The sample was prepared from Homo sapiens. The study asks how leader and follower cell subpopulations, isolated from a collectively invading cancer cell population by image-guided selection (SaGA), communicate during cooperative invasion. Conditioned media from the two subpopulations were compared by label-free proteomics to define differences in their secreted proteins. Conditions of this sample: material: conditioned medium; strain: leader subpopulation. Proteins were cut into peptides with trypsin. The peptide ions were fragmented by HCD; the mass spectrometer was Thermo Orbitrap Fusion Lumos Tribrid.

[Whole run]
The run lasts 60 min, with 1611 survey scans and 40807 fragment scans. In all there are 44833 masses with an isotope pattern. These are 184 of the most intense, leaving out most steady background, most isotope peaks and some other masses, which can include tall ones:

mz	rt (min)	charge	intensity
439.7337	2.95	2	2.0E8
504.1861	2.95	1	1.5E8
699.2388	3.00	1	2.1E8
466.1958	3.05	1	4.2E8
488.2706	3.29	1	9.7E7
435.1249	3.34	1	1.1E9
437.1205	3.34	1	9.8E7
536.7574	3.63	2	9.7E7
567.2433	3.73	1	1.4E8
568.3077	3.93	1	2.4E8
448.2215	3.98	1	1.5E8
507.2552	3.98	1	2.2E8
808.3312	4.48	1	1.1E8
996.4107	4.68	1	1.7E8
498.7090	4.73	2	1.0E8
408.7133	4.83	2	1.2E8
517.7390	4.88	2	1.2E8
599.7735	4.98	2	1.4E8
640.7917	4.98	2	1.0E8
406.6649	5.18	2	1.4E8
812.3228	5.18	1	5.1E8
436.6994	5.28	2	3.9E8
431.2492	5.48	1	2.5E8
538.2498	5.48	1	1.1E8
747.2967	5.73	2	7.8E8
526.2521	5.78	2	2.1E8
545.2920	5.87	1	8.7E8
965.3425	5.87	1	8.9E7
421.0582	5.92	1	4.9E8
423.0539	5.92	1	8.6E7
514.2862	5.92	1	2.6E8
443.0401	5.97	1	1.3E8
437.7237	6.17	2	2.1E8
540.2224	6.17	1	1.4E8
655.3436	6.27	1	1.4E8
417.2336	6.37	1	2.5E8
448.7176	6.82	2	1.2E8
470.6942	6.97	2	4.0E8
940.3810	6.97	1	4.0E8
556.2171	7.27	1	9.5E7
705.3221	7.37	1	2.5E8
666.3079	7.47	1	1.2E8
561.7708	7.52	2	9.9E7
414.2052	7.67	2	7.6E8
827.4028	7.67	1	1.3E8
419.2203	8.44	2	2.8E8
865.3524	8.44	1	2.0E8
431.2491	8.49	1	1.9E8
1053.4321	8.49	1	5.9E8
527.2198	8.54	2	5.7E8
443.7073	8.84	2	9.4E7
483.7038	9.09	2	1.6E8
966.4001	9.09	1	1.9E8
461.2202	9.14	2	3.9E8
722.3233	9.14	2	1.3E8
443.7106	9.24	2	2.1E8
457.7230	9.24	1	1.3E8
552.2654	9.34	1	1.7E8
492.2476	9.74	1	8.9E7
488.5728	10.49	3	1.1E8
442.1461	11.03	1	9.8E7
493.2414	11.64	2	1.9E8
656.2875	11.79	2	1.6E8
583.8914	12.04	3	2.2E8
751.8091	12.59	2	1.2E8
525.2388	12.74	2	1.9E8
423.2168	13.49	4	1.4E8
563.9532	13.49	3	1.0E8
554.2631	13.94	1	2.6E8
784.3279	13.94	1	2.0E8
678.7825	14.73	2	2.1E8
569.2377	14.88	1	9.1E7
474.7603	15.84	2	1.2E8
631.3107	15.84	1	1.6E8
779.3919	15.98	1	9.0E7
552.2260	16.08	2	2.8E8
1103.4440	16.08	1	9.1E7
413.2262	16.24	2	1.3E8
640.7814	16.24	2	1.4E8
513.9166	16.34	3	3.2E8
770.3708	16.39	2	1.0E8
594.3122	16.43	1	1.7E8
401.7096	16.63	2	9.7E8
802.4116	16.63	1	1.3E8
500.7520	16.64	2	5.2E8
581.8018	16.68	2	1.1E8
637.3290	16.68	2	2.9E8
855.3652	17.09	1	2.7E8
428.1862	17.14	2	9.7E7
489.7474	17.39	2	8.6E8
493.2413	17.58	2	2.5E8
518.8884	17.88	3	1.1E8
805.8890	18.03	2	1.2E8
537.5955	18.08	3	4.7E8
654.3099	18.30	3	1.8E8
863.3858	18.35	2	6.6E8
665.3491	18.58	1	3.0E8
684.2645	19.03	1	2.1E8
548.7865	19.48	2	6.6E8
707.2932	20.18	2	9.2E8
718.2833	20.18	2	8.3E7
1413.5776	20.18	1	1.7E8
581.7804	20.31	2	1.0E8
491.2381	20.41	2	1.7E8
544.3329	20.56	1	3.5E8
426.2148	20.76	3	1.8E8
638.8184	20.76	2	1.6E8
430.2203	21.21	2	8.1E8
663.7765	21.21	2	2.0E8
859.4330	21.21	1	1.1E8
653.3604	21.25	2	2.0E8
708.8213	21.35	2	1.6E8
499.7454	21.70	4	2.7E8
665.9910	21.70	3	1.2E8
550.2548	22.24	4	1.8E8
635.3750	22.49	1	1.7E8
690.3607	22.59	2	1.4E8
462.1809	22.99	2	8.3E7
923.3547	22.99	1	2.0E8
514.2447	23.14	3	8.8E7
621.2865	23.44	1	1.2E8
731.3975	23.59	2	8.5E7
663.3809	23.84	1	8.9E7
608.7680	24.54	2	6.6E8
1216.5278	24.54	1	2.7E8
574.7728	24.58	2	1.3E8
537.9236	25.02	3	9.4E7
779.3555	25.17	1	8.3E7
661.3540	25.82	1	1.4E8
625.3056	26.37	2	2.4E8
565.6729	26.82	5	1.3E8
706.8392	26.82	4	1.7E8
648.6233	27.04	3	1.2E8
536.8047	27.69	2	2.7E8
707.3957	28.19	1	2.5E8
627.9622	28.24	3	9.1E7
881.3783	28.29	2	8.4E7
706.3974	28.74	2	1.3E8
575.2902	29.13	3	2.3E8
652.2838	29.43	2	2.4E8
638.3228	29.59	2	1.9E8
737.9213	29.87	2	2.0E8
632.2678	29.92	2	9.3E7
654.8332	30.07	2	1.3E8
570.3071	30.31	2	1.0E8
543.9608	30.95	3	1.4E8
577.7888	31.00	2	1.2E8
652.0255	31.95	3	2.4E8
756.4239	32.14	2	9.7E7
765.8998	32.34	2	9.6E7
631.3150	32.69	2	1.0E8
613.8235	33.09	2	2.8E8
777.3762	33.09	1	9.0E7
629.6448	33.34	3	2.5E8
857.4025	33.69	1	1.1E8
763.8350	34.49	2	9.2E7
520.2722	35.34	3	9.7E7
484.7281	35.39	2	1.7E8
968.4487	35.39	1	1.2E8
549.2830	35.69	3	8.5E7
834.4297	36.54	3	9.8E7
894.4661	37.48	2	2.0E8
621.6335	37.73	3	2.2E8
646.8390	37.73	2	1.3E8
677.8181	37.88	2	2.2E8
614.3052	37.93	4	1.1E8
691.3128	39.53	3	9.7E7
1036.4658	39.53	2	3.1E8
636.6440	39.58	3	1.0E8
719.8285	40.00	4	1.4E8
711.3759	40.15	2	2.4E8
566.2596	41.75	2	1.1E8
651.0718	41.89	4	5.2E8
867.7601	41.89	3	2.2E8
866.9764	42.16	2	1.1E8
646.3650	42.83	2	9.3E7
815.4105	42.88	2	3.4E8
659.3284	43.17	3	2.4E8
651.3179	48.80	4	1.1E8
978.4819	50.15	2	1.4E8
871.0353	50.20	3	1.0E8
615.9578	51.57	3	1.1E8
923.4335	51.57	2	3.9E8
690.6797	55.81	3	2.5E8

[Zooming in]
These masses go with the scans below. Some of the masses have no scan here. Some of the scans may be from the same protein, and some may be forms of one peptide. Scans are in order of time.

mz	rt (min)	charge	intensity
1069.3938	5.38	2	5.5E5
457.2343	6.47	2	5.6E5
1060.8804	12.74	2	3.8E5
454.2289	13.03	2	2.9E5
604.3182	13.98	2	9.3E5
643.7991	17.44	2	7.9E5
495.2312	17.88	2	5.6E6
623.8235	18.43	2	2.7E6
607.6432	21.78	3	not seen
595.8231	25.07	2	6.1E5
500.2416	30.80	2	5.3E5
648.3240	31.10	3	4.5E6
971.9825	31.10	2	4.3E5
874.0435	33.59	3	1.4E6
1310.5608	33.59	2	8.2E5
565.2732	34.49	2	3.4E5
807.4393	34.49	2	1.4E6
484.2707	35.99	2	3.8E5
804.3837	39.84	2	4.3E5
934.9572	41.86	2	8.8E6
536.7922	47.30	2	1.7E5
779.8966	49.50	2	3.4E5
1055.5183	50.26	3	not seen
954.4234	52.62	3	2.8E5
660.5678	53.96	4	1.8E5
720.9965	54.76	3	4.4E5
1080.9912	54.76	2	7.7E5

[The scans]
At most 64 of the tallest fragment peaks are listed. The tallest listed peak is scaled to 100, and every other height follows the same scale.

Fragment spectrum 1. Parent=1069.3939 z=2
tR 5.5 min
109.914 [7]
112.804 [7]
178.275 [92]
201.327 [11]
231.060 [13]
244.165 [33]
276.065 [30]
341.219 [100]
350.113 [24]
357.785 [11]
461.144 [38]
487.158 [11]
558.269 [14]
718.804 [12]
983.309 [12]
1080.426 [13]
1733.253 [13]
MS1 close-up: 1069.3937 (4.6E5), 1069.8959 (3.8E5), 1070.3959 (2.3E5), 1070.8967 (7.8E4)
Interpreted peaks: 244.165 -> y2; 276.065 -> b2; 341.219 -> y3; 461.144 -> b4; 558.269 -> y5
Candidate: C[Carbamidomethyl]DGQVDC[Carbamidomethyl]DNGSDEQGC[Carbamidomethyl]PPK
Estimated confidence: 90%
From: Low-density lipoprotein receptor (LDLR, P01130)

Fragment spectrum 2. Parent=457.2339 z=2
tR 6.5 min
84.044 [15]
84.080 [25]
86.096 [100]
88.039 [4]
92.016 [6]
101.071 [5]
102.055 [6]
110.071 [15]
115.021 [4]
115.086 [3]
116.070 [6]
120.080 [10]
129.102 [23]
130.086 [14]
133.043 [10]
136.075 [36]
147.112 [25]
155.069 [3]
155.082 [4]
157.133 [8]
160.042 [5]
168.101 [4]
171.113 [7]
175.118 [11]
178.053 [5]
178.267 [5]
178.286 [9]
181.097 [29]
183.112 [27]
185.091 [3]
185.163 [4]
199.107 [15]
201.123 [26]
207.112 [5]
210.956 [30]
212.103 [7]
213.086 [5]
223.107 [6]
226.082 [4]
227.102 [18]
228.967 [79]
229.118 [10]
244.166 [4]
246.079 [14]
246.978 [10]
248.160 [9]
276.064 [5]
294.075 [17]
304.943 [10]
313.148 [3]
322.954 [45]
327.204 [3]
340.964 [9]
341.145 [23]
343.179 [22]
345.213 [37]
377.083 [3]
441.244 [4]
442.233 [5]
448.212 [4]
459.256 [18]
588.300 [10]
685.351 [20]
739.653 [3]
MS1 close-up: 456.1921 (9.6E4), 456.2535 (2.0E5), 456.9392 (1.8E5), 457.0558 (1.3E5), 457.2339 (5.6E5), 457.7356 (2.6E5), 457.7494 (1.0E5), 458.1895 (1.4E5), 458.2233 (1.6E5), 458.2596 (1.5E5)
Interpreted peaks: 84.044 -> immonium E-H2O; 84.080 -> immonium K-NH3; 86.096 -> immonium L/I; 88.039 -> immonium D; 102.055 -> immonium E; 129.102 -> y1-H2O; 130.086 -> y1-NH3; 147.112 -> y1; 201.123 -> a2; 229.118 -> b2; 248.160 -> y2; 313.148 -> int. NPT; 327.204 -> y3-H2O; 341.145 -> int. PEN; 343.179 -> y6++; 345.213 -> y3; 441.244 -> y4-H2O; 442.233 -> y4-NH3; 459.256 -> y4; 588.300 -> y5; 685.351 -> y6
Candidate: LDPENPTK
Estimated confidence: 99%
From: Large ribosomal subunit protein uL22 (RPL17, P18621)

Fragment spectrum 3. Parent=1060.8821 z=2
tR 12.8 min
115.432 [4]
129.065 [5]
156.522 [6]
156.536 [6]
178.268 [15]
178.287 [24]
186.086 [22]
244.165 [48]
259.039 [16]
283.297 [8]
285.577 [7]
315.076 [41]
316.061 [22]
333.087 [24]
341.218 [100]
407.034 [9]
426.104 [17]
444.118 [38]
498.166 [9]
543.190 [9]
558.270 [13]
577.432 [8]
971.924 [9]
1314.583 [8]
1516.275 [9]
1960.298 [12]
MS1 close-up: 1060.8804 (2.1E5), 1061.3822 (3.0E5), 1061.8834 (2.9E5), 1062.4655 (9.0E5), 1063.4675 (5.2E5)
Interpreted peaks: 186.086 -> int. GQ; 244.165 -> y2; 259.039 -> b2; 316.061 -> b3; 341.218 -> y3; 426.104 -> b4-H2O; 444.118 -> b4; 543.190 -> b5; 558.270 -> y5
Candidate: C[Pyro-carbamidomethyl]DGQVDC[Carbamidomethyl]DNGSDEQGC[Carbamidomethyl]PPK
Estimated confidence: 40%
From: Low-density lipoprotein receptor (LDLR, P01130), if the peptide is right

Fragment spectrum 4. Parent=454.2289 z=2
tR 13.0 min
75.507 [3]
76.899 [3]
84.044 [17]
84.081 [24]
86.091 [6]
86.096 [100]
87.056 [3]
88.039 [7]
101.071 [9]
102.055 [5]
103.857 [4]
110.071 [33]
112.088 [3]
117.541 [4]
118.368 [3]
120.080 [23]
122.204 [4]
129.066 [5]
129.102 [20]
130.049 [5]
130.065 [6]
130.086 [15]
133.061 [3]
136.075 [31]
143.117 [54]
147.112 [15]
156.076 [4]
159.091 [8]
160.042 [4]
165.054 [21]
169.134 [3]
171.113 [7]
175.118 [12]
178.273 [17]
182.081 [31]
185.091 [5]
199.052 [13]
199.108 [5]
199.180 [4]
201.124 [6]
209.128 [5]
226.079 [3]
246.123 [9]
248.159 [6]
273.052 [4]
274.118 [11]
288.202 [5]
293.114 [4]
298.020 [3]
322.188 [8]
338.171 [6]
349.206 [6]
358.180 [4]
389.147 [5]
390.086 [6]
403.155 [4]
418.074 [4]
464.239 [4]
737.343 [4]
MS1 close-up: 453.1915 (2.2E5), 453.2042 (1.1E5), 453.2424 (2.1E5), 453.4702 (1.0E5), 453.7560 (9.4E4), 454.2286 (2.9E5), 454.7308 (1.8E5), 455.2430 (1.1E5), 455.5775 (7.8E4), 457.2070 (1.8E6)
Interpreted peaks: 84.081 -> immonium K-NH3; 86.096 -> immonium L/I; 88.039 -> immonium D; 129.102 -> y1-H2O; 130.086 -> y1-NH3; 143.117 -> a2; 147.112 -> y1; 159.091 -> immonium W; 171.113 -> b2; 248.159 -> y2; 349.206 -> y3; 389.147 -> int. SWD; 464.239 -> y4; 737.343 -> y6
Candidate: GLSWDTTK
Estimated confidence: 75%
From: Heterogeneous nuclear ribonucleoprotein D0 (HNRNPD, Q14103), if the peptide is right

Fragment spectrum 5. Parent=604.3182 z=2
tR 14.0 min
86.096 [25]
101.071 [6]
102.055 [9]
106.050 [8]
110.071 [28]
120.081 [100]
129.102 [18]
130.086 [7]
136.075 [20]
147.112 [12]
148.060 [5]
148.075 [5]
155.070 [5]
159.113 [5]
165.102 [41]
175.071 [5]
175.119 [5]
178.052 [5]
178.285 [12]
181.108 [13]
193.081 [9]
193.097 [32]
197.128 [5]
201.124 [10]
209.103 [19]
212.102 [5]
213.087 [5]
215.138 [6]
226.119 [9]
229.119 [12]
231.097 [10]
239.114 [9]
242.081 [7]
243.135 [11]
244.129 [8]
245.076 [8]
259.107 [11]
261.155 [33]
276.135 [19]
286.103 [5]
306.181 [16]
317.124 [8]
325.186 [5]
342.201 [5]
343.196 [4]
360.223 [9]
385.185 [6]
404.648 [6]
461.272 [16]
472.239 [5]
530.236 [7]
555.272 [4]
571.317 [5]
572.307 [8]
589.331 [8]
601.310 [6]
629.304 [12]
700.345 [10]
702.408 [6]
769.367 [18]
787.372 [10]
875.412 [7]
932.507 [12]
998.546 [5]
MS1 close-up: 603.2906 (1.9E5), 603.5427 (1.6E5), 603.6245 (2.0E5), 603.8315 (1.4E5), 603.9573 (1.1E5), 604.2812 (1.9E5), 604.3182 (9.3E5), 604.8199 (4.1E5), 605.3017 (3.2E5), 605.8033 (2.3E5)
Interpreted peaks: 86.096 -> immonium L/I; 101.071 -> immonium Q; 102.055 -> immonium E; 120.081 -> immonium F; 129.102 -> y1-H2O; 130.086 -> y1-NH3; 147.112 -> y1; 244.129 -> y2-NH3; 259.107 -> b2-NH3; 261.155 -> y2; 276.135 -> b2; 343.196 -> y3-NH3; 360.223 -> y3; 461.272 -> y4; 472.239 -> int. QTEI; 571.317 -> y5-H2O; 572.307 -> y5-NH3; 589.331 -> y5; 702.408 -> y6; 932.507 -> y8
Candidate: FQTEIQTVNK
Estimated confidence: 99%
From: Aspartate--tRNA ligase, cytoplasmic (DARS1, P14868)

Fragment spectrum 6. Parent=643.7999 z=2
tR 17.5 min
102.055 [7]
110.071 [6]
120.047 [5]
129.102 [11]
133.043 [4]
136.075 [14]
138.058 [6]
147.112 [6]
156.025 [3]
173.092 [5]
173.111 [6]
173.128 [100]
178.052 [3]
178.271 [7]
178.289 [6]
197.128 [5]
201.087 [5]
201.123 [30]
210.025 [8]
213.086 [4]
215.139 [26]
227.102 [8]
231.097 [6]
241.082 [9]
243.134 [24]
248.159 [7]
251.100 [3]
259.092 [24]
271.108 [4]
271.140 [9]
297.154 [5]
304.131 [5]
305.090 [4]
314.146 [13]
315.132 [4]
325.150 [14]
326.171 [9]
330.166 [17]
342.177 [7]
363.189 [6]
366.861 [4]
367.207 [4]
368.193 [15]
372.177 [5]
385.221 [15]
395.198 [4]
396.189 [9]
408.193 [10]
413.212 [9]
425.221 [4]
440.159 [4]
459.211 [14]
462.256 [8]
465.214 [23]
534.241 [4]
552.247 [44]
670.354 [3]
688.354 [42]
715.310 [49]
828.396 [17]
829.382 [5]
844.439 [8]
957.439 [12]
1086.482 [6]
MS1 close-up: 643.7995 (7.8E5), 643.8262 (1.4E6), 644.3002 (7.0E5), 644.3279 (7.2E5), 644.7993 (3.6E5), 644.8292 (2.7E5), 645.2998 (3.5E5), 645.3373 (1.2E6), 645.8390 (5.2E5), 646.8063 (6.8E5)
Interpreted peaks: 102.055 -> immonium E; 129.102 -> y1-H2O; 133.043 -> immonium C(cam); 136.075 -> immonium Y; 147.112 -> y1; 173.128 -> a2; 201.123 -> b2; 215.139 -> int. LE-CO; 231.097 -> int. EE-CO; 241.082 -> int. EE-H2O; 243.134 -> int. LE; 248.159 -> y2; 259.092 -> int. EE; 305.090 -> int. SGC[Carbamidomethyl]; 330.166 -> b3; 372.177 -> int. LEE; 408.193 -> y3; 459.211 -> b4; 465.214 -> y4; 534.241 -> y5-H2O; 552.247 -> y5; 715.310 -> y6; 828.396 -> y7; 957.439 -> y8; 1086.482 -> y9
Candidate: SLEEIYSGC[Carbamidomethyl]TK
Estimated confidence: 99%
From: DnaJ homolog subfamily B member 1 (DNAJB1, P25685) (or a close relative)

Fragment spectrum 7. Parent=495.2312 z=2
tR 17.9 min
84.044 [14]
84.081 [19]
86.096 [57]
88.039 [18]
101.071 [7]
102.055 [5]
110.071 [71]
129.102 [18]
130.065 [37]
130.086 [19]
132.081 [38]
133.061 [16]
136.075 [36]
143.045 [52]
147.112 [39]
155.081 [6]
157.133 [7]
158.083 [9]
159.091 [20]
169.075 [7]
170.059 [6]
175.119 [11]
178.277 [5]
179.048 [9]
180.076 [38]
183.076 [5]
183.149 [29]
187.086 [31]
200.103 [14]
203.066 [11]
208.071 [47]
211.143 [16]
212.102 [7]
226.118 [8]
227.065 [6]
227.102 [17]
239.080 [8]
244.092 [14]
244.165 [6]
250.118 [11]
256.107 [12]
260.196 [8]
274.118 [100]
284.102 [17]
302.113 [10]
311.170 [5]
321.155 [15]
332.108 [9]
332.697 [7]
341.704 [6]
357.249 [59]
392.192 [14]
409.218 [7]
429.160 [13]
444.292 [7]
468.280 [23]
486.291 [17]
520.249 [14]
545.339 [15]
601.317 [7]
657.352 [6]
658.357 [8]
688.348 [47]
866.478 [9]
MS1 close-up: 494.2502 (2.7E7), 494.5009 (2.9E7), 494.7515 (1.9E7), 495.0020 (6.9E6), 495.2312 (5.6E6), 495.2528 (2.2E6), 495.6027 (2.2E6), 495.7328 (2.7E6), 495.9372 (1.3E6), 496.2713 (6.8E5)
Interpreted peaks: 84.044 -> immonium E-H2O; 84.081 -> immonium K-NH3; 86.096 -> immonium L/I; 88.039 -> a1; 102.055 -> immonium E; 129.102 -> y1-H2O; 130.086 -> y1-NH3; 147.112 -> y1; 159.091 -> immonium W; 260.196 -> y2; 274.118 -> a2; 284.102 -> b2-H2O; 302.113 -> b2; 332.108 -> int. SDE; 357.249 -> y3; 429.160 -> int. SDEP; 468.280 -> y4-H2O; 486.291 -> y4; 601.317 -> y5; 688.348 -> y6
Candidate: DWSDEPIK
Estimated confidence: 98%
From: Low-density lipoprotein receptor (LDLR, P01130) (or a close relative)

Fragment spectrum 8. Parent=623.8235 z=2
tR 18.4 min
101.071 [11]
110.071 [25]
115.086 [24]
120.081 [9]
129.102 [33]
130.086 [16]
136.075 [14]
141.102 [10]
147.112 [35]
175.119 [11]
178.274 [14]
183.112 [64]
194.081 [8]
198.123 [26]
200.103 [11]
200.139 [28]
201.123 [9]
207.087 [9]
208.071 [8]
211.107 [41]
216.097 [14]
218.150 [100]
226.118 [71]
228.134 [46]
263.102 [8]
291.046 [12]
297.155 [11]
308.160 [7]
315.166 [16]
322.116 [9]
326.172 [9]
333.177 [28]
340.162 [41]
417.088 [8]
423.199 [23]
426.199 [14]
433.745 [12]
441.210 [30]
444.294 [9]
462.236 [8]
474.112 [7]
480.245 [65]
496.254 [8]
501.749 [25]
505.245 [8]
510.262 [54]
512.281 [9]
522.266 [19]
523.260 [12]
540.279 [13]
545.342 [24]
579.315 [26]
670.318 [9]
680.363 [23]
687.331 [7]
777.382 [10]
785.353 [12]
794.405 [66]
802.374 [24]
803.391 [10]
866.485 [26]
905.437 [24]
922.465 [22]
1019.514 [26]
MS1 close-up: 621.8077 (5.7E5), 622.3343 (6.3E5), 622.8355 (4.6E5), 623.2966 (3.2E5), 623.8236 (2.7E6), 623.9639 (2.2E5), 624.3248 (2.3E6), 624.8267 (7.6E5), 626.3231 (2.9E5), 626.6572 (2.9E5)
Interpreted peaks: 101.071 -> immonium Q; 120.081 -> immonium F; 129.102 -> y1-H2O; 130.086 -> y1-NH3; 147.112 -> y1; 198.123 -> int. PQ-CO; 200.139 -> a2; 201.123 -> y2-NH3; 211.107 -> b2-NH3; 216.097 -> int. NT; 218.150 -> y2; 226.118 -> int. PQ; 228.134 -> b2; 263.102 -> int. FD; 308.160 -> b3-NH3; 315.166 -> y3-H2O; 333.177 -> y3; 340.162 -> int. NPQ; 441.210 -> int. PQNT; 462.236 -> y4-H2O; 480.245 -> y4; 501.749 -> y9-NH3++; 510.262 -> y9++; 540.279 -> int. PQNTV; 579.315 -> y5; 680.363 -> y6; 777.382 -> y7-NH3; 794.405 -> y7; 905.437 -> y8-NH3; 922.465 -> y8; 1019.514 -> y9
Candidate: LNPQNTVFDAK
Estimated confidence: 99%
From: Heat shock 70 kDa protein 1A (HSPA1A, P0DMV8)

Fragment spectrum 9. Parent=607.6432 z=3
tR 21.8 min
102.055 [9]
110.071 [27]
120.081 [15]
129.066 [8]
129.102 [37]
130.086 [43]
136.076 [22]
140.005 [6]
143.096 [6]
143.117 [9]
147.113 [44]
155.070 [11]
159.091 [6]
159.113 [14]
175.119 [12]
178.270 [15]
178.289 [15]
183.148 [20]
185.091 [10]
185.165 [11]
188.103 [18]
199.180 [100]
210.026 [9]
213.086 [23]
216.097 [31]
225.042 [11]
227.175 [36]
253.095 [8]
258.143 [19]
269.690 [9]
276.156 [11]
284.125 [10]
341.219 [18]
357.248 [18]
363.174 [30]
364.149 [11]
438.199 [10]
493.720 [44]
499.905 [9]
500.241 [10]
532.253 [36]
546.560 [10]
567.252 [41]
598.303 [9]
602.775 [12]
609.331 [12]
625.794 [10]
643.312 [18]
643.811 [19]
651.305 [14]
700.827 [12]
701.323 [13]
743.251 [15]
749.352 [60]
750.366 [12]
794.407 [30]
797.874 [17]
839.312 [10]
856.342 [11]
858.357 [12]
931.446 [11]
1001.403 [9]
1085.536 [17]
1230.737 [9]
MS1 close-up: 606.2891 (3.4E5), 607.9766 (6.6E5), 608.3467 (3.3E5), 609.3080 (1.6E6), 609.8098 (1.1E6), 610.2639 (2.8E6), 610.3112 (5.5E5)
Interpreted peaks: 102.055 -> immonium E; 110.071 -> immonium H; 120.081 -> immonium F; 129.102 -> y1-H2O; 130.086 -> y1-NH3; 147.113 -> y1; 199.180 -> a2; 227.175 -> b2; 258.143 -> y2-H2O; 276.156 -> y2; 284.125 -> int. PDA; 499.905 -> y14+++; 500.241 -> y14+++ M+1; 532.253 -> y15+++; 609.331 -> y5; 643.312 -> y12++; 643.811 -> y12++ M+1; 700.827 -> y13++; 701.323 -> y13++ M+1; 749.352 -> y14++; 794.407 -> y7; 797.874 -> y15++; 1085.536 -> y10
Candidate: LLPPDAEGPHGQFVSEK
Estimated confidence: 99%
From: Carbonyl reductase [NADPH] 1 (CBR1, P16152)

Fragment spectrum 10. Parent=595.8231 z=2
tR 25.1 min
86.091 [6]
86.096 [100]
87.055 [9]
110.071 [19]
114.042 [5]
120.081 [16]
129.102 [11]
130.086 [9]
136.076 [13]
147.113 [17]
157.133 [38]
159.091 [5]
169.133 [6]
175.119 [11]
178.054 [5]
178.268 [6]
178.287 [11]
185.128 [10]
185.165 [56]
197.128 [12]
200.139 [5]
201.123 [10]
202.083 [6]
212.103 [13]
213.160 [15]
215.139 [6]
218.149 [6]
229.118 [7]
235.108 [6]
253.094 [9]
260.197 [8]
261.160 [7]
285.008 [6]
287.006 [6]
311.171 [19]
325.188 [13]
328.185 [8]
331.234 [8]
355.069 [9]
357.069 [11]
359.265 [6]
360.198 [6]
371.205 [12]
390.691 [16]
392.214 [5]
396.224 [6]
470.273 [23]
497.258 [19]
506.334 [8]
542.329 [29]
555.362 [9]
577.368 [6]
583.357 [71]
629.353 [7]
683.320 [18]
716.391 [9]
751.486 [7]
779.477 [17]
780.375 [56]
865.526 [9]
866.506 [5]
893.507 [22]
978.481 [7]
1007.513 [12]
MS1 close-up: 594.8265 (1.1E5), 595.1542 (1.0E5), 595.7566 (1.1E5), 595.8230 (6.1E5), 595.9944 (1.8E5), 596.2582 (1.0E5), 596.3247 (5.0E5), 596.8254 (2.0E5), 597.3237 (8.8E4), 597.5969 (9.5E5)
Interpreted peaks: 86.096 -> immonium L/I; 87.055 -> immonium N; 120.081 -> immonium F; 129.102 -> y1-H2O; 130.086 -> y1-NH3; 147.113 -> y1; 185.165 -> a2; 200.139 -> y2-H2O; 201.123 -> y2-NH3; 213.160 -> b2; 218.149 -> y2; 325.188 -> int. PNI; 328.185 -> b3; 331.234 -> y3; 396.224 -> int. PNIA; 542.329 -> y5; 629.353 -> y6; 716.391 -> y7; 978.481 -> y9
Candidate: IVDFSSPNIAK
Estimated confidence: 99%
From: Arginine--tRNA ligase, cytoplasmic (RARS1, P54136)

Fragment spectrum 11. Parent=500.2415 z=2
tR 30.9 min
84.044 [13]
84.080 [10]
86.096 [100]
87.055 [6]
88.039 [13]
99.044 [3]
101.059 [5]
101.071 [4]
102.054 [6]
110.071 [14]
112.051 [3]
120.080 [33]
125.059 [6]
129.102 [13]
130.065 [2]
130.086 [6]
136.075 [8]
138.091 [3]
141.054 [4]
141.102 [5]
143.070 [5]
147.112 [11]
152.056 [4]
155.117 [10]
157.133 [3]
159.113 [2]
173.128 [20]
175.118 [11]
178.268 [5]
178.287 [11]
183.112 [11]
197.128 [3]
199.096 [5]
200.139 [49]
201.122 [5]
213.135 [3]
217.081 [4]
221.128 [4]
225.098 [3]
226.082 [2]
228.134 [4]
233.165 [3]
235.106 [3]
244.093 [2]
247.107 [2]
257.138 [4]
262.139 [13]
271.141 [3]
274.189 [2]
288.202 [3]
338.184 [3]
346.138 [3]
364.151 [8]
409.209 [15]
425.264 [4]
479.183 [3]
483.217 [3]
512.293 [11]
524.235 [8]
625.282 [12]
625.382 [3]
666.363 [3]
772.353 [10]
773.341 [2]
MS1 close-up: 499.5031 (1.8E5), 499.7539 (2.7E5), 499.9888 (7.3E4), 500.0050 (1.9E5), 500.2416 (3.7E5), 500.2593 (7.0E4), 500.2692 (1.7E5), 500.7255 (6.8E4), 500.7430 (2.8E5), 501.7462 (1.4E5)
Interpreted peaks: 84.080 -> immonium K-NH3; 86.096 -> immonium L/I; 87.055 -> a1; 88.039 -> immonium D; 120.080 -> immonium F; 129.102 -> y1-H2O; 130.086 -> y1-NH3; 147.112 -> y1; 200.139 -> a2; 217.081 -> int. TD; 228.134 -> b2; 262.139 -> y2; 346.138 -> int. FTD-H2O; 364.151 -> int. FTD; 409.209 -> y3; 524.235 -> y4; 625.282 -> y5; 772.353 -> y6
Candidate: NLFTDFDK
Estimated confidence: 99%
From: Eukaryotic translation initiation factor 3 subunit B (EIF3B, P55884)

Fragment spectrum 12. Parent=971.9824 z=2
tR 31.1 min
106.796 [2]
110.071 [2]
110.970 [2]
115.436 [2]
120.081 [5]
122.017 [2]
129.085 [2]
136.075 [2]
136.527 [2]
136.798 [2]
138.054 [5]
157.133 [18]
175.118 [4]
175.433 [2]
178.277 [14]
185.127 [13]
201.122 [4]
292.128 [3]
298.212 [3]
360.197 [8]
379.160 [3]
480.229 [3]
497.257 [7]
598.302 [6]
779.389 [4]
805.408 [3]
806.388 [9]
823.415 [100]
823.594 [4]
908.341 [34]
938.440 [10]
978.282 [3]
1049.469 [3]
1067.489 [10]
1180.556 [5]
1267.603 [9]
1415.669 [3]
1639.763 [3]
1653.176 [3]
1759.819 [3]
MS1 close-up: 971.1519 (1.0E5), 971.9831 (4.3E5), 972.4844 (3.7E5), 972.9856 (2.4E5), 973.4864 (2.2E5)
Interpreted peaks: 110.071 -> immonium H; 120.081 -> immonium F; 157.133 -> a2; 175.118 -> y1; 185.127 -> b2; 201.122 -> int. LS; 292.128 -> int. SGF; 298.212 -> b3; 360.197 -> y3; 379.160 -> int. SSGF; 480.229 -> y4-NH3; 497.257 -> y4; 598.302 -> y5; 805.408 -> y7-H2O; 806.388 -> y7-NH3; 823.415 -> y7; 938.440 -> y8; 1049.469 -> y9-H2O; 1067.489 -> y9; 1180.556 -> y10; 1267.603 -> y11
Candidate: ALLSSGFSLEDPQTHANR
Estimated confidence: 99%
From: Heat shock protein HSP 90-alpha (HSP90AA1, P07900)

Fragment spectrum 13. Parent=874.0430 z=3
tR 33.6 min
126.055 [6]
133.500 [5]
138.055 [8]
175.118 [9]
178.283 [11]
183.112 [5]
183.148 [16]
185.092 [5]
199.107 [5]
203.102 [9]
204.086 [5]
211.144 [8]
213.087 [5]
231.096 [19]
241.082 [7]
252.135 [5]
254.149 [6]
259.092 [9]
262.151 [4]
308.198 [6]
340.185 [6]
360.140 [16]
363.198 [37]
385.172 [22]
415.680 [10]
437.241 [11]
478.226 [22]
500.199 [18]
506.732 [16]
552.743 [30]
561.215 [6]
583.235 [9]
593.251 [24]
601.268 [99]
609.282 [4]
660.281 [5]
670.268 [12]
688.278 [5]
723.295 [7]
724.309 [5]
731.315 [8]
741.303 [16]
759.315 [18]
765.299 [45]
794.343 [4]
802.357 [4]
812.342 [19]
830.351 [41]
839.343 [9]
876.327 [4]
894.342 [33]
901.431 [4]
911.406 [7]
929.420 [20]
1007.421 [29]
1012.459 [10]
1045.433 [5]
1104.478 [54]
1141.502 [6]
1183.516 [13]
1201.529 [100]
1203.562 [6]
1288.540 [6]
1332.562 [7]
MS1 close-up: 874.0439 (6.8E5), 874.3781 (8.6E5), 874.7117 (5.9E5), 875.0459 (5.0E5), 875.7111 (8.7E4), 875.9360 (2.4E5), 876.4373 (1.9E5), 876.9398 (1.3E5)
Interpreted peaks: 175.118 -> y1; 183.148 -> int. PL-CO; 199.107 -> b2; 203.102 -> int. TE-CO; 211.144 -> int. PL; 213.087 -> int. TE-H2O; 231.096 -> int. TE; 241.082 -> int. EE-H2O; 252.135 -> b3-H2O; 259.092 -> int. EE; 262.151 -> y2; 308.198 -> int. PPL; 340.185 -> int. PLE; 360.140 -> int. TEE; 363.198 -> y3; 385.172 -> b4; 437.241 -> int. PPLE; 478.226 -> y4; 500.199 -> b5; 552.743 -> y10++; 583.235 -> b6-H2O; 593.251 -> y5; 601.268 -> y11++; 609.282 -> int. PPLEGD; 660.281 -> a7; 670.268 -> b7-H2O; 688.278 -> b7; 731.315 -> y13++; 741.303 -> b8-H2O; 759.315 -> b8; 765.299 -> y7; 802.357 -> a9; 812.342 -> b9-H2O; 830.351 -> b9; 876.327 -> y8-H2O; 894.342 -> y8; 911.406 -> b10-H2O; 929.420 -> b10; 1007.421 -> y9; 1012.459 -> b11-H2O; 1104.478 -> y10; 1141.502 -> b12-H2O; 1183.516 -> y11-H2O; 1201.529 -> y11; 1288.540 -> b13; 1332.562 -> y12
Candidate: PTADDTSAAVTEEMPPLEGDDDTSR
Estimated confidence: 99%
From: Heat shock protein HSP 90-alpha (HSP90AA1, P07900) (or a close relative)

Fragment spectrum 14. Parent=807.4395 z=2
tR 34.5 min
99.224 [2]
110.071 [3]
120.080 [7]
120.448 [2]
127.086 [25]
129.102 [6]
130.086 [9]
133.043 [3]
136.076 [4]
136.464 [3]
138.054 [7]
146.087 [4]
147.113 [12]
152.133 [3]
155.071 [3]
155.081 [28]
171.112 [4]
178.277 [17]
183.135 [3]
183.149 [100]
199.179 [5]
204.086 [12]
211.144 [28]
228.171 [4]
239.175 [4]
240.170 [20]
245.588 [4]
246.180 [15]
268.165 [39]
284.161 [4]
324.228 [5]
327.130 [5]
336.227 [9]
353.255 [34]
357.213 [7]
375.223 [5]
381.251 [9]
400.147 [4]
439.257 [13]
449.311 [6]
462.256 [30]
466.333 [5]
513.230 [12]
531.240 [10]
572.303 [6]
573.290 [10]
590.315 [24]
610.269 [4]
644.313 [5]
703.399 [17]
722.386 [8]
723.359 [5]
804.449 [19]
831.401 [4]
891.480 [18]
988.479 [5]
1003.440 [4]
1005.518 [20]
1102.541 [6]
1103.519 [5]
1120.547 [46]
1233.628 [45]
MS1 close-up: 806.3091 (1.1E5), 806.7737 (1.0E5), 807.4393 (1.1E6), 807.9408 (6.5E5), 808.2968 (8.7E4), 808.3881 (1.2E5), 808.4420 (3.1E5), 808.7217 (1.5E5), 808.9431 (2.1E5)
Interpreted peaks: 127.086 -> int. GP-CO; 129.102 -> y1-H2O; 130.086 -> y1-NH3; 147.113 -> y1; 155.081 -> int. GP; 171.112 -> b2; 183.149 -> int. PI-CO; 211.144 -> int. PI; 228.171 -> y2-H2O; 240.170 -> a3; 246.180 -> y2; 268.165 -> b3; 324.228 -> int. PIL; 353.255 -> a4; 357.213 -> y3-H2O; 375.223 -> y3; 381.251 -> b4; 439.257 -> int. PILD; 462.256 -> y4; 572.303 -> y5-H2O; 573.290 -> y5-NH3; 590.315 -> y5; 703.399 -> y6; 722.386 -> y13++; 804.449 -> y7; 891.480 -> y8; 1005.518 -> y9; 1102.541 -> y10-H2O; 1103.519 -> y10-NH3; 1120.547 -> y10; 1233.628 -> y11
Candidate: IGPILDNSTLQSEVK
Estimated confidence: 99%
From: Serine/threonine-protein phosphatase 2A 65 kDa regulatory subunit A alpha isoform (PPP2R1A, P30153)

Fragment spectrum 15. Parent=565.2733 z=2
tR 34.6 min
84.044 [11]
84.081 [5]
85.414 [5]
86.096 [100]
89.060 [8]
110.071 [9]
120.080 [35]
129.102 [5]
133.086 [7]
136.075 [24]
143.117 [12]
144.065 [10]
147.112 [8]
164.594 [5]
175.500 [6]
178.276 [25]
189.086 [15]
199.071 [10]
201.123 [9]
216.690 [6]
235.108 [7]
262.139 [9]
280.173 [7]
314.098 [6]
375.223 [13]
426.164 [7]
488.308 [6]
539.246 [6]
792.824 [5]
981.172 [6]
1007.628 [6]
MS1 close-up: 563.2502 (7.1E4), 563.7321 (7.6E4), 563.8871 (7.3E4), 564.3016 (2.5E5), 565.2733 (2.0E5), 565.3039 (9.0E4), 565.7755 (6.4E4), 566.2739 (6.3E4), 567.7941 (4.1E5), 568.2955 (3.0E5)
Interpreted peaks: 84.081 -> immonium K-NH3; 86.096 -> immonium L/I; 120.080 -> immonium F; 129.102 -> y1-H2O; 136.075 -> immonium Y; 147.112 -> y1; 189.086 -> a2; 199.071 -> b2-H2O; 262.139 -> y2; 314.098 -> b3-H2O; 375.223 -> y3; 426.164 -> int. DFY; 488.308 -> y4; 539.246 -> int. DFYI
Candidate: DTDFYILDK
Estimated confidence: 99%
From: Aspartate--tRNA ligase, cytoplasmic (DARS1, P14868)

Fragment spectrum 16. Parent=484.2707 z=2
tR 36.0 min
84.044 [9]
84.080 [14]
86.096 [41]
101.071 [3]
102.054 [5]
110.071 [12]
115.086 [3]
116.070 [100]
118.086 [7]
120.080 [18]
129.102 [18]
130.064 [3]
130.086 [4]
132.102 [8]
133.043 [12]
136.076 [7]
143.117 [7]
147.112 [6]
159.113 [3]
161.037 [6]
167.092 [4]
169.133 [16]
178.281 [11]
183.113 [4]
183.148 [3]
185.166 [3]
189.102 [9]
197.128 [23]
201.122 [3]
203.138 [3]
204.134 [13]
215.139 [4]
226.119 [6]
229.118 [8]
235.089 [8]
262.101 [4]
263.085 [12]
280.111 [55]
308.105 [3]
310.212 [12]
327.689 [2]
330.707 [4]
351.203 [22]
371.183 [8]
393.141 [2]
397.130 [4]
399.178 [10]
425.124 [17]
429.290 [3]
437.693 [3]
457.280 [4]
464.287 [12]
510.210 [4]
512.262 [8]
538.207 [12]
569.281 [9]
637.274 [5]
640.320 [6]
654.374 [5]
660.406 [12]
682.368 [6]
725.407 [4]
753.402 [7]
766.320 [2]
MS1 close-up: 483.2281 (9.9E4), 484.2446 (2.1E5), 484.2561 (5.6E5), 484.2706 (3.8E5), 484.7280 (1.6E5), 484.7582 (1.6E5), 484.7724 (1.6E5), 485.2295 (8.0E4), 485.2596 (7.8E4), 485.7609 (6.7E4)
Interpreted peaks: 86.096 -> immonium L/I; 110.071 -> immonium H; 116.070 -> y1; 120.080 -> immonium F; 197.128 -> y2-H2O; 215.139 -> y2; 371.183 -> a4; 399.178 -> b4; 512.262 -> b5; 569.281 -> b6; 654.374 -> a7; 682.368 -> b7; 725.407 -> a8; 753.402 -> b8
Candidate: GFGHIGIAVP
Estimated confidence: 99%
From: Lactoylglutathione lyase (GLO1, Q04760)

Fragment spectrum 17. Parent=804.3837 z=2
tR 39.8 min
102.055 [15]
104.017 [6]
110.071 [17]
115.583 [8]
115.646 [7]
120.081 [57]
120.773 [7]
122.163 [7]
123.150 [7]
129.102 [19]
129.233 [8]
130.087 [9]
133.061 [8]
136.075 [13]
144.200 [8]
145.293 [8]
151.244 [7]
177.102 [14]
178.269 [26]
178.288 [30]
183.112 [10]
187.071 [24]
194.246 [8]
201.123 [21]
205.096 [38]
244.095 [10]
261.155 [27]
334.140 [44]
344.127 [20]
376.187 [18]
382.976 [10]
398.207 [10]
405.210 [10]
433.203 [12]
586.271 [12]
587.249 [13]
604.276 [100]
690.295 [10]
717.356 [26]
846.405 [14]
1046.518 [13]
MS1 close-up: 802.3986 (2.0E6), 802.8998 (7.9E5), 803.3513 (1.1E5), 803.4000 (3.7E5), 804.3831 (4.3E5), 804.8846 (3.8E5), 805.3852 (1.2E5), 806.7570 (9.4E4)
Interpreted peaks: 102.055 -> immonium E; 120.081 -> immonium F; 129.102 -> y1-H2O; 130.087 -> y1-NH3; 177.102 -> a2; 183.112 -> int. SI-H2O; 187.071 -> int. GE; 201.123 -> int. SI; 205.096 -> b2; 261.155 -> y2; 334.140 -> b3; 344.127 -> int. PMD; 376.187 -> y3; 405.210 -> a4; 433.203 -> b4; 586.271 -> y5-H2O; 587.249 -> y5-NH3; 604.276 -> y5; 717.356 -> y6; 846.405 -> y7; 1046.518 -> y9
Candidate: FGEVESIELPMDNK
Estimated confidence: 99%
From: Heterogeneous nuclear ribonucleoprotein D0 (HNRNPD, Q14103)

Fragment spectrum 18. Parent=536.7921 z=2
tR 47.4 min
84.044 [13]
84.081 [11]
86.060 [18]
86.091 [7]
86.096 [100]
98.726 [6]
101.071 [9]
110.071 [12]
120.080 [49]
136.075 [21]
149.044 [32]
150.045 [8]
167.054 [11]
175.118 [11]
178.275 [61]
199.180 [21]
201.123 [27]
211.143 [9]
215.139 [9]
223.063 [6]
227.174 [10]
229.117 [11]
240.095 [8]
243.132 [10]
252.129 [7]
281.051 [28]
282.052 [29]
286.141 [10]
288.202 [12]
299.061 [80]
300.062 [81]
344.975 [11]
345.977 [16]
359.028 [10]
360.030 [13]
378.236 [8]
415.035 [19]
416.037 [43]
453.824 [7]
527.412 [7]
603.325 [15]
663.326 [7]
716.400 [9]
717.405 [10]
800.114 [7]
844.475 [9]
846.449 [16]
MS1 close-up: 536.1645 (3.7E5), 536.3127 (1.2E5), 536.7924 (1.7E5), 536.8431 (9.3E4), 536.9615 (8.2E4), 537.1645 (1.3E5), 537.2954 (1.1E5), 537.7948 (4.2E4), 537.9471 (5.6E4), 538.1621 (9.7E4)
Interpreted peaks: 84.044 -> immonium E-H2O; 86.096 -> immonium L/I; 175.118 -> y1; 201.123 -> a2; 229.117 -> b2; 286.141 -> b3; 603.325 -> y4; 716.400 -> y5; 844.475 -> y7
Candidate: DLGALELWR
Estimated confidence: 65%
From: Sortilin (SORT1, Q99523), if the peptide is right

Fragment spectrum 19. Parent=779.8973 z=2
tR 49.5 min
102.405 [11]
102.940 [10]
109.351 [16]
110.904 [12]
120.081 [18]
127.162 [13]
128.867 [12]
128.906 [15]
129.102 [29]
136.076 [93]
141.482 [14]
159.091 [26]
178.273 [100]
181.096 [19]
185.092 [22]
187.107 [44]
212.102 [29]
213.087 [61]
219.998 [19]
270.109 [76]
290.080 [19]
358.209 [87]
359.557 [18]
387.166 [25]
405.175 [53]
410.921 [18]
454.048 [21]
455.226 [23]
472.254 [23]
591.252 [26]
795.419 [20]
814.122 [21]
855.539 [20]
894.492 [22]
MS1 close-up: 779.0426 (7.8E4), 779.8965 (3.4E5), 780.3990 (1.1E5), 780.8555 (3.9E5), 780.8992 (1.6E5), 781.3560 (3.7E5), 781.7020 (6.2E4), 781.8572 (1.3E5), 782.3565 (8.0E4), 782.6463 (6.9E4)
Interpreted peaks: 129.102 -> y1-H2O; 136.076 -> immonium Y; 159.091 -> immonium W; 185.092 -> a2; 213.087 -> b2; 270.109 -> b3; 358.209 -> y3; 455.226 -> y4-NH3; 472.254 -> y4
Candidate: PDGYWIEILNPNK
Estimated confidence: 70%
From: Lactoylglutathione lyase (GLO1, Q04760), if the peptide is right

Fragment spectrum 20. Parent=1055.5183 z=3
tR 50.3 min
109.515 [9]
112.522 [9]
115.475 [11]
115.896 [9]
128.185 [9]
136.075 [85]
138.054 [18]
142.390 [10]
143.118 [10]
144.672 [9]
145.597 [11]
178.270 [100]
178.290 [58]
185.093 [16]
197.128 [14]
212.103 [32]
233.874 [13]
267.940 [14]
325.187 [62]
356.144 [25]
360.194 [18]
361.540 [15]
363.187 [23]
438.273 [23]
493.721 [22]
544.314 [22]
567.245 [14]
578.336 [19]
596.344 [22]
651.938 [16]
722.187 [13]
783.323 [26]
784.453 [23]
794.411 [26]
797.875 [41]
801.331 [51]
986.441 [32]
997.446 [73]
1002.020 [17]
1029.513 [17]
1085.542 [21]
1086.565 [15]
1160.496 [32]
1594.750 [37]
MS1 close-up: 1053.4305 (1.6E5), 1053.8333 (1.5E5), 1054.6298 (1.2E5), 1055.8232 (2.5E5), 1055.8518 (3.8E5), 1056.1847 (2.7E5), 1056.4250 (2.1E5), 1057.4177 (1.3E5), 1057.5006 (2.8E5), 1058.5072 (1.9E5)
Relative to scan 9, the neutral mass is about 1343.63 Da heavier. Shared peaks include that scan's y7, y10 and y15++.
Interpreted peaks: 136.075 -> immonium Y; 185.093 -> b2; 356.144 -> int. PEE; 360.194 -> y6-H2O++; 363.187 -> y3; 544.314 -> int. PVYLA; 567.245 -> int. PPDAEG; 783.323 -> b8-H2O; 794.411 -> y7; 797.875 -> y15++; 801.331 -> b8; 997.446 -> b10; 1085.542 -> y10; 1160.496 -> b11; 1594.750 -> y15
Candidate: SPEEGAETPVYLALLPPDAEGPHGQFVSEK
Estimated confidence: 90%
From: Carbonyl reductase [NADPH] 1 (CBR1, P16152)

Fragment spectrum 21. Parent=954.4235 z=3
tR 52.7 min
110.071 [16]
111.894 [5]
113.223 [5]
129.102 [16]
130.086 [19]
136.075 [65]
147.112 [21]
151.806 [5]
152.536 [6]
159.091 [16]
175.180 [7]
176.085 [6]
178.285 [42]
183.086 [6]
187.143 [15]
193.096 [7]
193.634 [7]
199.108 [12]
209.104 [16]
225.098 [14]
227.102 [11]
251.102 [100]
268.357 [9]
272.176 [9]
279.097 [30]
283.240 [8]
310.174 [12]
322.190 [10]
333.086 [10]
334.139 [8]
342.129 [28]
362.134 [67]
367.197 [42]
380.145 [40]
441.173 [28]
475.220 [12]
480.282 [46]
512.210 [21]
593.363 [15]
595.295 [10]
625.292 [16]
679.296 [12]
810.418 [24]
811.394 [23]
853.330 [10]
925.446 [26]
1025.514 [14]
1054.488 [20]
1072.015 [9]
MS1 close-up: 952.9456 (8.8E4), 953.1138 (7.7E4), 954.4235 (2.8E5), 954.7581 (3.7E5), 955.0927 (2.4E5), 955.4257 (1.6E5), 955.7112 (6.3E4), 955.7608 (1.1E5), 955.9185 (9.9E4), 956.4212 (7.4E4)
Interpreted peaks: 110.071 -> immonium H; 129.102 -> y1-H2O; 130.086 -> y1-NH3; 136.075 -> immonium Y; 147.112 -> y1; 159.091 -> immonium W; 199.108 -> int. PE-CO; 209.104 -> int. AH; 225.098 -> int. HS; 227.102 -> int. PE; 251.102 -> a2; 279.097 -> b2; 310.174 -> y2; 322.190 -> int. LAH; 333.086 -> int. DGC[Carbamidomethyl]; 342.129 -> int. DPE; 362.134 -> b3-H2O; 367.197 -> y3; 380.145 -> b3; 441.173 -> int. HSTD; 475.220 -> b4-H2O; 480.282 -> y4; 593.363 -> y5; 810.418 -> y7; 925.446 -> y8; 1054.488 -> y9
Candidate: DYTIWLAHSTDPEDYEDGC[Carbamidomethyl]ILGYK
Estimated confidence: 90%
From: Sortilin (SORT1, Q99523)

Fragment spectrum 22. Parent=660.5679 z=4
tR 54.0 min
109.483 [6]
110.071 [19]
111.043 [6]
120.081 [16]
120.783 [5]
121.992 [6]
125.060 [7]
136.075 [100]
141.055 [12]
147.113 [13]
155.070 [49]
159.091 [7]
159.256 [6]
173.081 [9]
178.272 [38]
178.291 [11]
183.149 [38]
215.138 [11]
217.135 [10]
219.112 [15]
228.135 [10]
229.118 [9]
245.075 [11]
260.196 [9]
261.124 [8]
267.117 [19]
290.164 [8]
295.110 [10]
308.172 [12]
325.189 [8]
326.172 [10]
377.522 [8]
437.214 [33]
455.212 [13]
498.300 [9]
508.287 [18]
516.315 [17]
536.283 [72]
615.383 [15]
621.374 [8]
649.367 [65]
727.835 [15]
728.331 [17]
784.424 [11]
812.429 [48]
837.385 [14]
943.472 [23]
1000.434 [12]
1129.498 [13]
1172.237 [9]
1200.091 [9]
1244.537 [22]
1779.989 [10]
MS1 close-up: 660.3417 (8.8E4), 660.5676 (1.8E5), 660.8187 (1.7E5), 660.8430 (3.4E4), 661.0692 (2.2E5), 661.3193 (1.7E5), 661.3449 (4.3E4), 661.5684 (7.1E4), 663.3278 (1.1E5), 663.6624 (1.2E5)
Interpreted peaks: 110.071 -> immonium H; 136.075 -> immonium Y; 147.113 -> y1; 219.112 -> b4++; 228.135 -> int. VQ; 229.118 -> int. EV; 245.075 -> int. DE; 260.196 -> y2; 267.117 -> int. YM-CO; 290.164 -> b3-H2O; 295.110 -> int. YM; 308.172 -> b3; 325.189 -> b6++; 326.172 -> int. PID; 437.214 -> b4; 455.212 -> int. EPID; 498.300 -> y4-H2O; 508.287 -> a5; 516.315 -> y4; 536.283 -> b5; 615.383 -> y5; 621.374 -> a6; 649.367 -> b6; 727.835 -> y11++; 728.331 -> y11++ M+1; 812.429 -> b7; 943.472 -> b8; 1129.498 -> y8; 1244.537 -> y9
Candidate: HGLEVIYMIEPIDEYC[Cysteinyl]VQQLK
Estimated confidence: 90%
From: Heat shock protein HSP 90-alpha (HSP90AA1, P07900)

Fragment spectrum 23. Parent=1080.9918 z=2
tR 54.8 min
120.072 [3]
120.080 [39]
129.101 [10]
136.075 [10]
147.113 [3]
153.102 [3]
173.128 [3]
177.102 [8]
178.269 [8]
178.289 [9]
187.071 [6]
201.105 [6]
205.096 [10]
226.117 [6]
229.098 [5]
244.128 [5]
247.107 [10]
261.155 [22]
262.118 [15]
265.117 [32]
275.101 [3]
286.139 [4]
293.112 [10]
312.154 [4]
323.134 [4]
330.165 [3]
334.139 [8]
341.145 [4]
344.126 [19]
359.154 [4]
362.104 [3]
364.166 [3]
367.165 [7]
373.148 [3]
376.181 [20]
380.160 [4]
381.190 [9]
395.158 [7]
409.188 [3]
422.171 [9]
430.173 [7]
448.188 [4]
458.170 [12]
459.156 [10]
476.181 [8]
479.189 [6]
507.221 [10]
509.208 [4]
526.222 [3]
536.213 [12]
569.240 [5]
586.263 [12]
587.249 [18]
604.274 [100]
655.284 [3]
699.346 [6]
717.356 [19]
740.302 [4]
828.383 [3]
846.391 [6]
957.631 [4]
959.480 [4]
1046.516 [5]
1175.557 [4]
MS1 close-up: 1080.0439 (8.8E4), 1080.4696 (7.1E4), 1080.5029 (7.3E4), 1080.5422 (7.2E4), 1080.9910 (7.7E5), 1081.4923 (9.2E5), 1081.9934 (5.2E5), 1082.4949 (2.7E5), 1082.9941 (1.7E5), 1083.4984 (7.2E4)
Compared with scan 17, this peptide measures about 553.22 Da heavier. Shared peaks include that scan's y2, y3, y5, y6, y7 and y9.
Interpreted peaks: 120.080 -> immonium F; 129.101 -> y1-H2O; 136.075 -> immonium Y; 147.113 -> y1; 177.102 -> int. FG-CO; 187.071 -> int. GE; 201.105 -> int. PM-CO; 205.096 -> int. FG; 229.098 -> int. PM; 244.128 -> y2-NH3; 261.155 -> y2; 262.118 -> int. FGG; 265.117 -> a2; 275.101 -> b2-H2O; 286.139 -> int. GEV; 293.112 -> b2; 312.154 -> int. ESI-H2O; 330.165 -> int. ESI; 334.139 -> int. FGE; 344.126 -> int. PMD; 359.154 -> y3-NH3; 376.181 -> y3; 409.188 -> int. FGGF; 422.171 -> b3-H2O; 458.170 -> int. PMDN; 479.189 -> b4-H2O; 507.221 -> y4; 536.213 -> b5-H2O; 586.263 -> y5-H2O; 587.249 -> y5-NH3; 604.274 -> y5; 699.346 -> y6-H2O; 717.356 -> y6; 740.302 -> b7-H2O; 828.383 -> y7-H2O; 846.391 -> y7; 959.480 -> y8; 1046.516 -> y9; 1175.557 -> y10
Candidate: EYFGGFGEVESIELPMDNK
Estimated confidence: 99%
From: Heterogeneous nuclear ribonucleoprotein D0 (HNRNPD, Q14103)

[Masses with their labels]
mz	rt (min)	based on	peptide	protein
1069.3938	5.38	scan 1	C[Carbamidomethyl]DGQVDC[Carbamidomethyl]DNGSDEQGC[Carbamidomethyl]PPK	LDLR
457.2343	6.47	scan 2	LDPENPTK	RPL17
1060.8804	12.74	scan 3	C[Pyro-carbamidomethyl]DGQVDC[Carbamidomethyl]DNGSDEQGC[Carbamidomethyl]PPK (only a guess)	LDLR, if the peptide is right
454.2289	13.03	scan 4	GLSWDTTK (uncertain)	HNRNPD, if the peptide is right
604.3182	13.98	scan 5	FQTEIQTVNK	DARS1
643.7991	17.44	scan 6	SLEEIYSGC[Carbamidomethyl]TK	DNAJB1 (or a close relative)
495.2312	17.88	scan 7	DWSDEPIK	LDLR (or a close relative)
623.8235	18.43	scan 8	LNPQNTVFDAK	HSPA1A
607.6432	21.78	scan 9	LLPPDAEGPHGQFVSEK	CBR1
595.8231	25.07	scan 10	IVDFSSPNIAK	RARS1
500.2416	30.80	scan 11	NLFTDFDK	EIF3B
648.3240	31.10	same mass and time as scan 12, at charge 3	ALLSSGFSLEDPQTHANR	HSP90AA1
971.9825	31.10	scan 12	ALLSSGFSLEDPQTHANR	HSP90AA1
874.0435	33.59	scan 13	PTADDTSAAVTEEMPPLEGDDDTSR	HSP90AA1 (or a close relative)
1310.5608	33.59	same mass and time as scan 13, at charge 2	PTADDTSAAVTEEMPPLEGDDDTSR	HSP90AA1 (or a close relative)
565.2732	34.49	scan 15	DTDFYILDK	DARS1
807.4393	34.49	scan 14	IGPILDNSTLQSEVK	PPP2R1A
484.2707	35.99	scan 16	GFGHIGIAVP	GLO1
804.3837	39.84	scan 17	FGEVESIELPMDNK	HNRNPD
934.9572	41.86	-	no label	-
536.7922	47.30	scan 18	DLGALELWR (uncertain)	SORT1, if the peptide is right
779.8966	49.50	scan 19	PDGYWIEILNPNK (uncertain)	GLO1, if the peptide is right
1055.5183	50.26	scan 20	SPEEGAETPVYLALLPPDAEGPHGQFVSEK	CBR1
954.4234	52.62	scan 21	DYTIWLAHSTDPEDYEDGC[Carbamidomethyl]ILGYK	SORT1
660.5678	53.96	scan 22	HGLEVIYMIEPIDEYC[Cysteinyl]VQQLK	HSP90AA1
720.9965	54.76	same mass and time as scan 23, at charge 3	EYFGGFGEVESIELPMDNK	HNRNPD
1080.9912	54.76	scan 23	EYFGGFGEVESIELPMDNK	HNRNPD

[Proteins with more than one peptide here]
- Scans 1 and 7: 2 peptides of Low-density lipoprotein receptor (LDLR, P01130). These scans cover residues 89-107 and 304-311 of its 860 residues. 1 of the peptides could also come from a close relative. Scan 3 may belong here too.
- Scans 5 and 15: 2 peptides of Aspartate--tRNA ligase, cytoplasmic (DARS1, P14868). These scans cover residues 321-330 and 385-393 of its 501 residues.
- Scans 9 and 20: 2 peptides of Carbonyl reductase [NADPH] 1 (CBR1, P16152). These scans cover residues 243-272 of its 277 residues.
- Scans 12, 13 and 22: 3 peptides of Heat shock protein HSP 90-alpha (HSP90AA1, P07900). These scans cover residues 514-534, 670-687 and 703-727 of its 732 residues. 1 of the peptides could also come from a close relative.
- Scans 17 and 23: 2 peptides of Heterogeneous nuclear ribonucleoprotein D0 (HNRNPD, Q14103). These scans cover residues 200-218 of its 355 residues. Scan 4 may belong here too.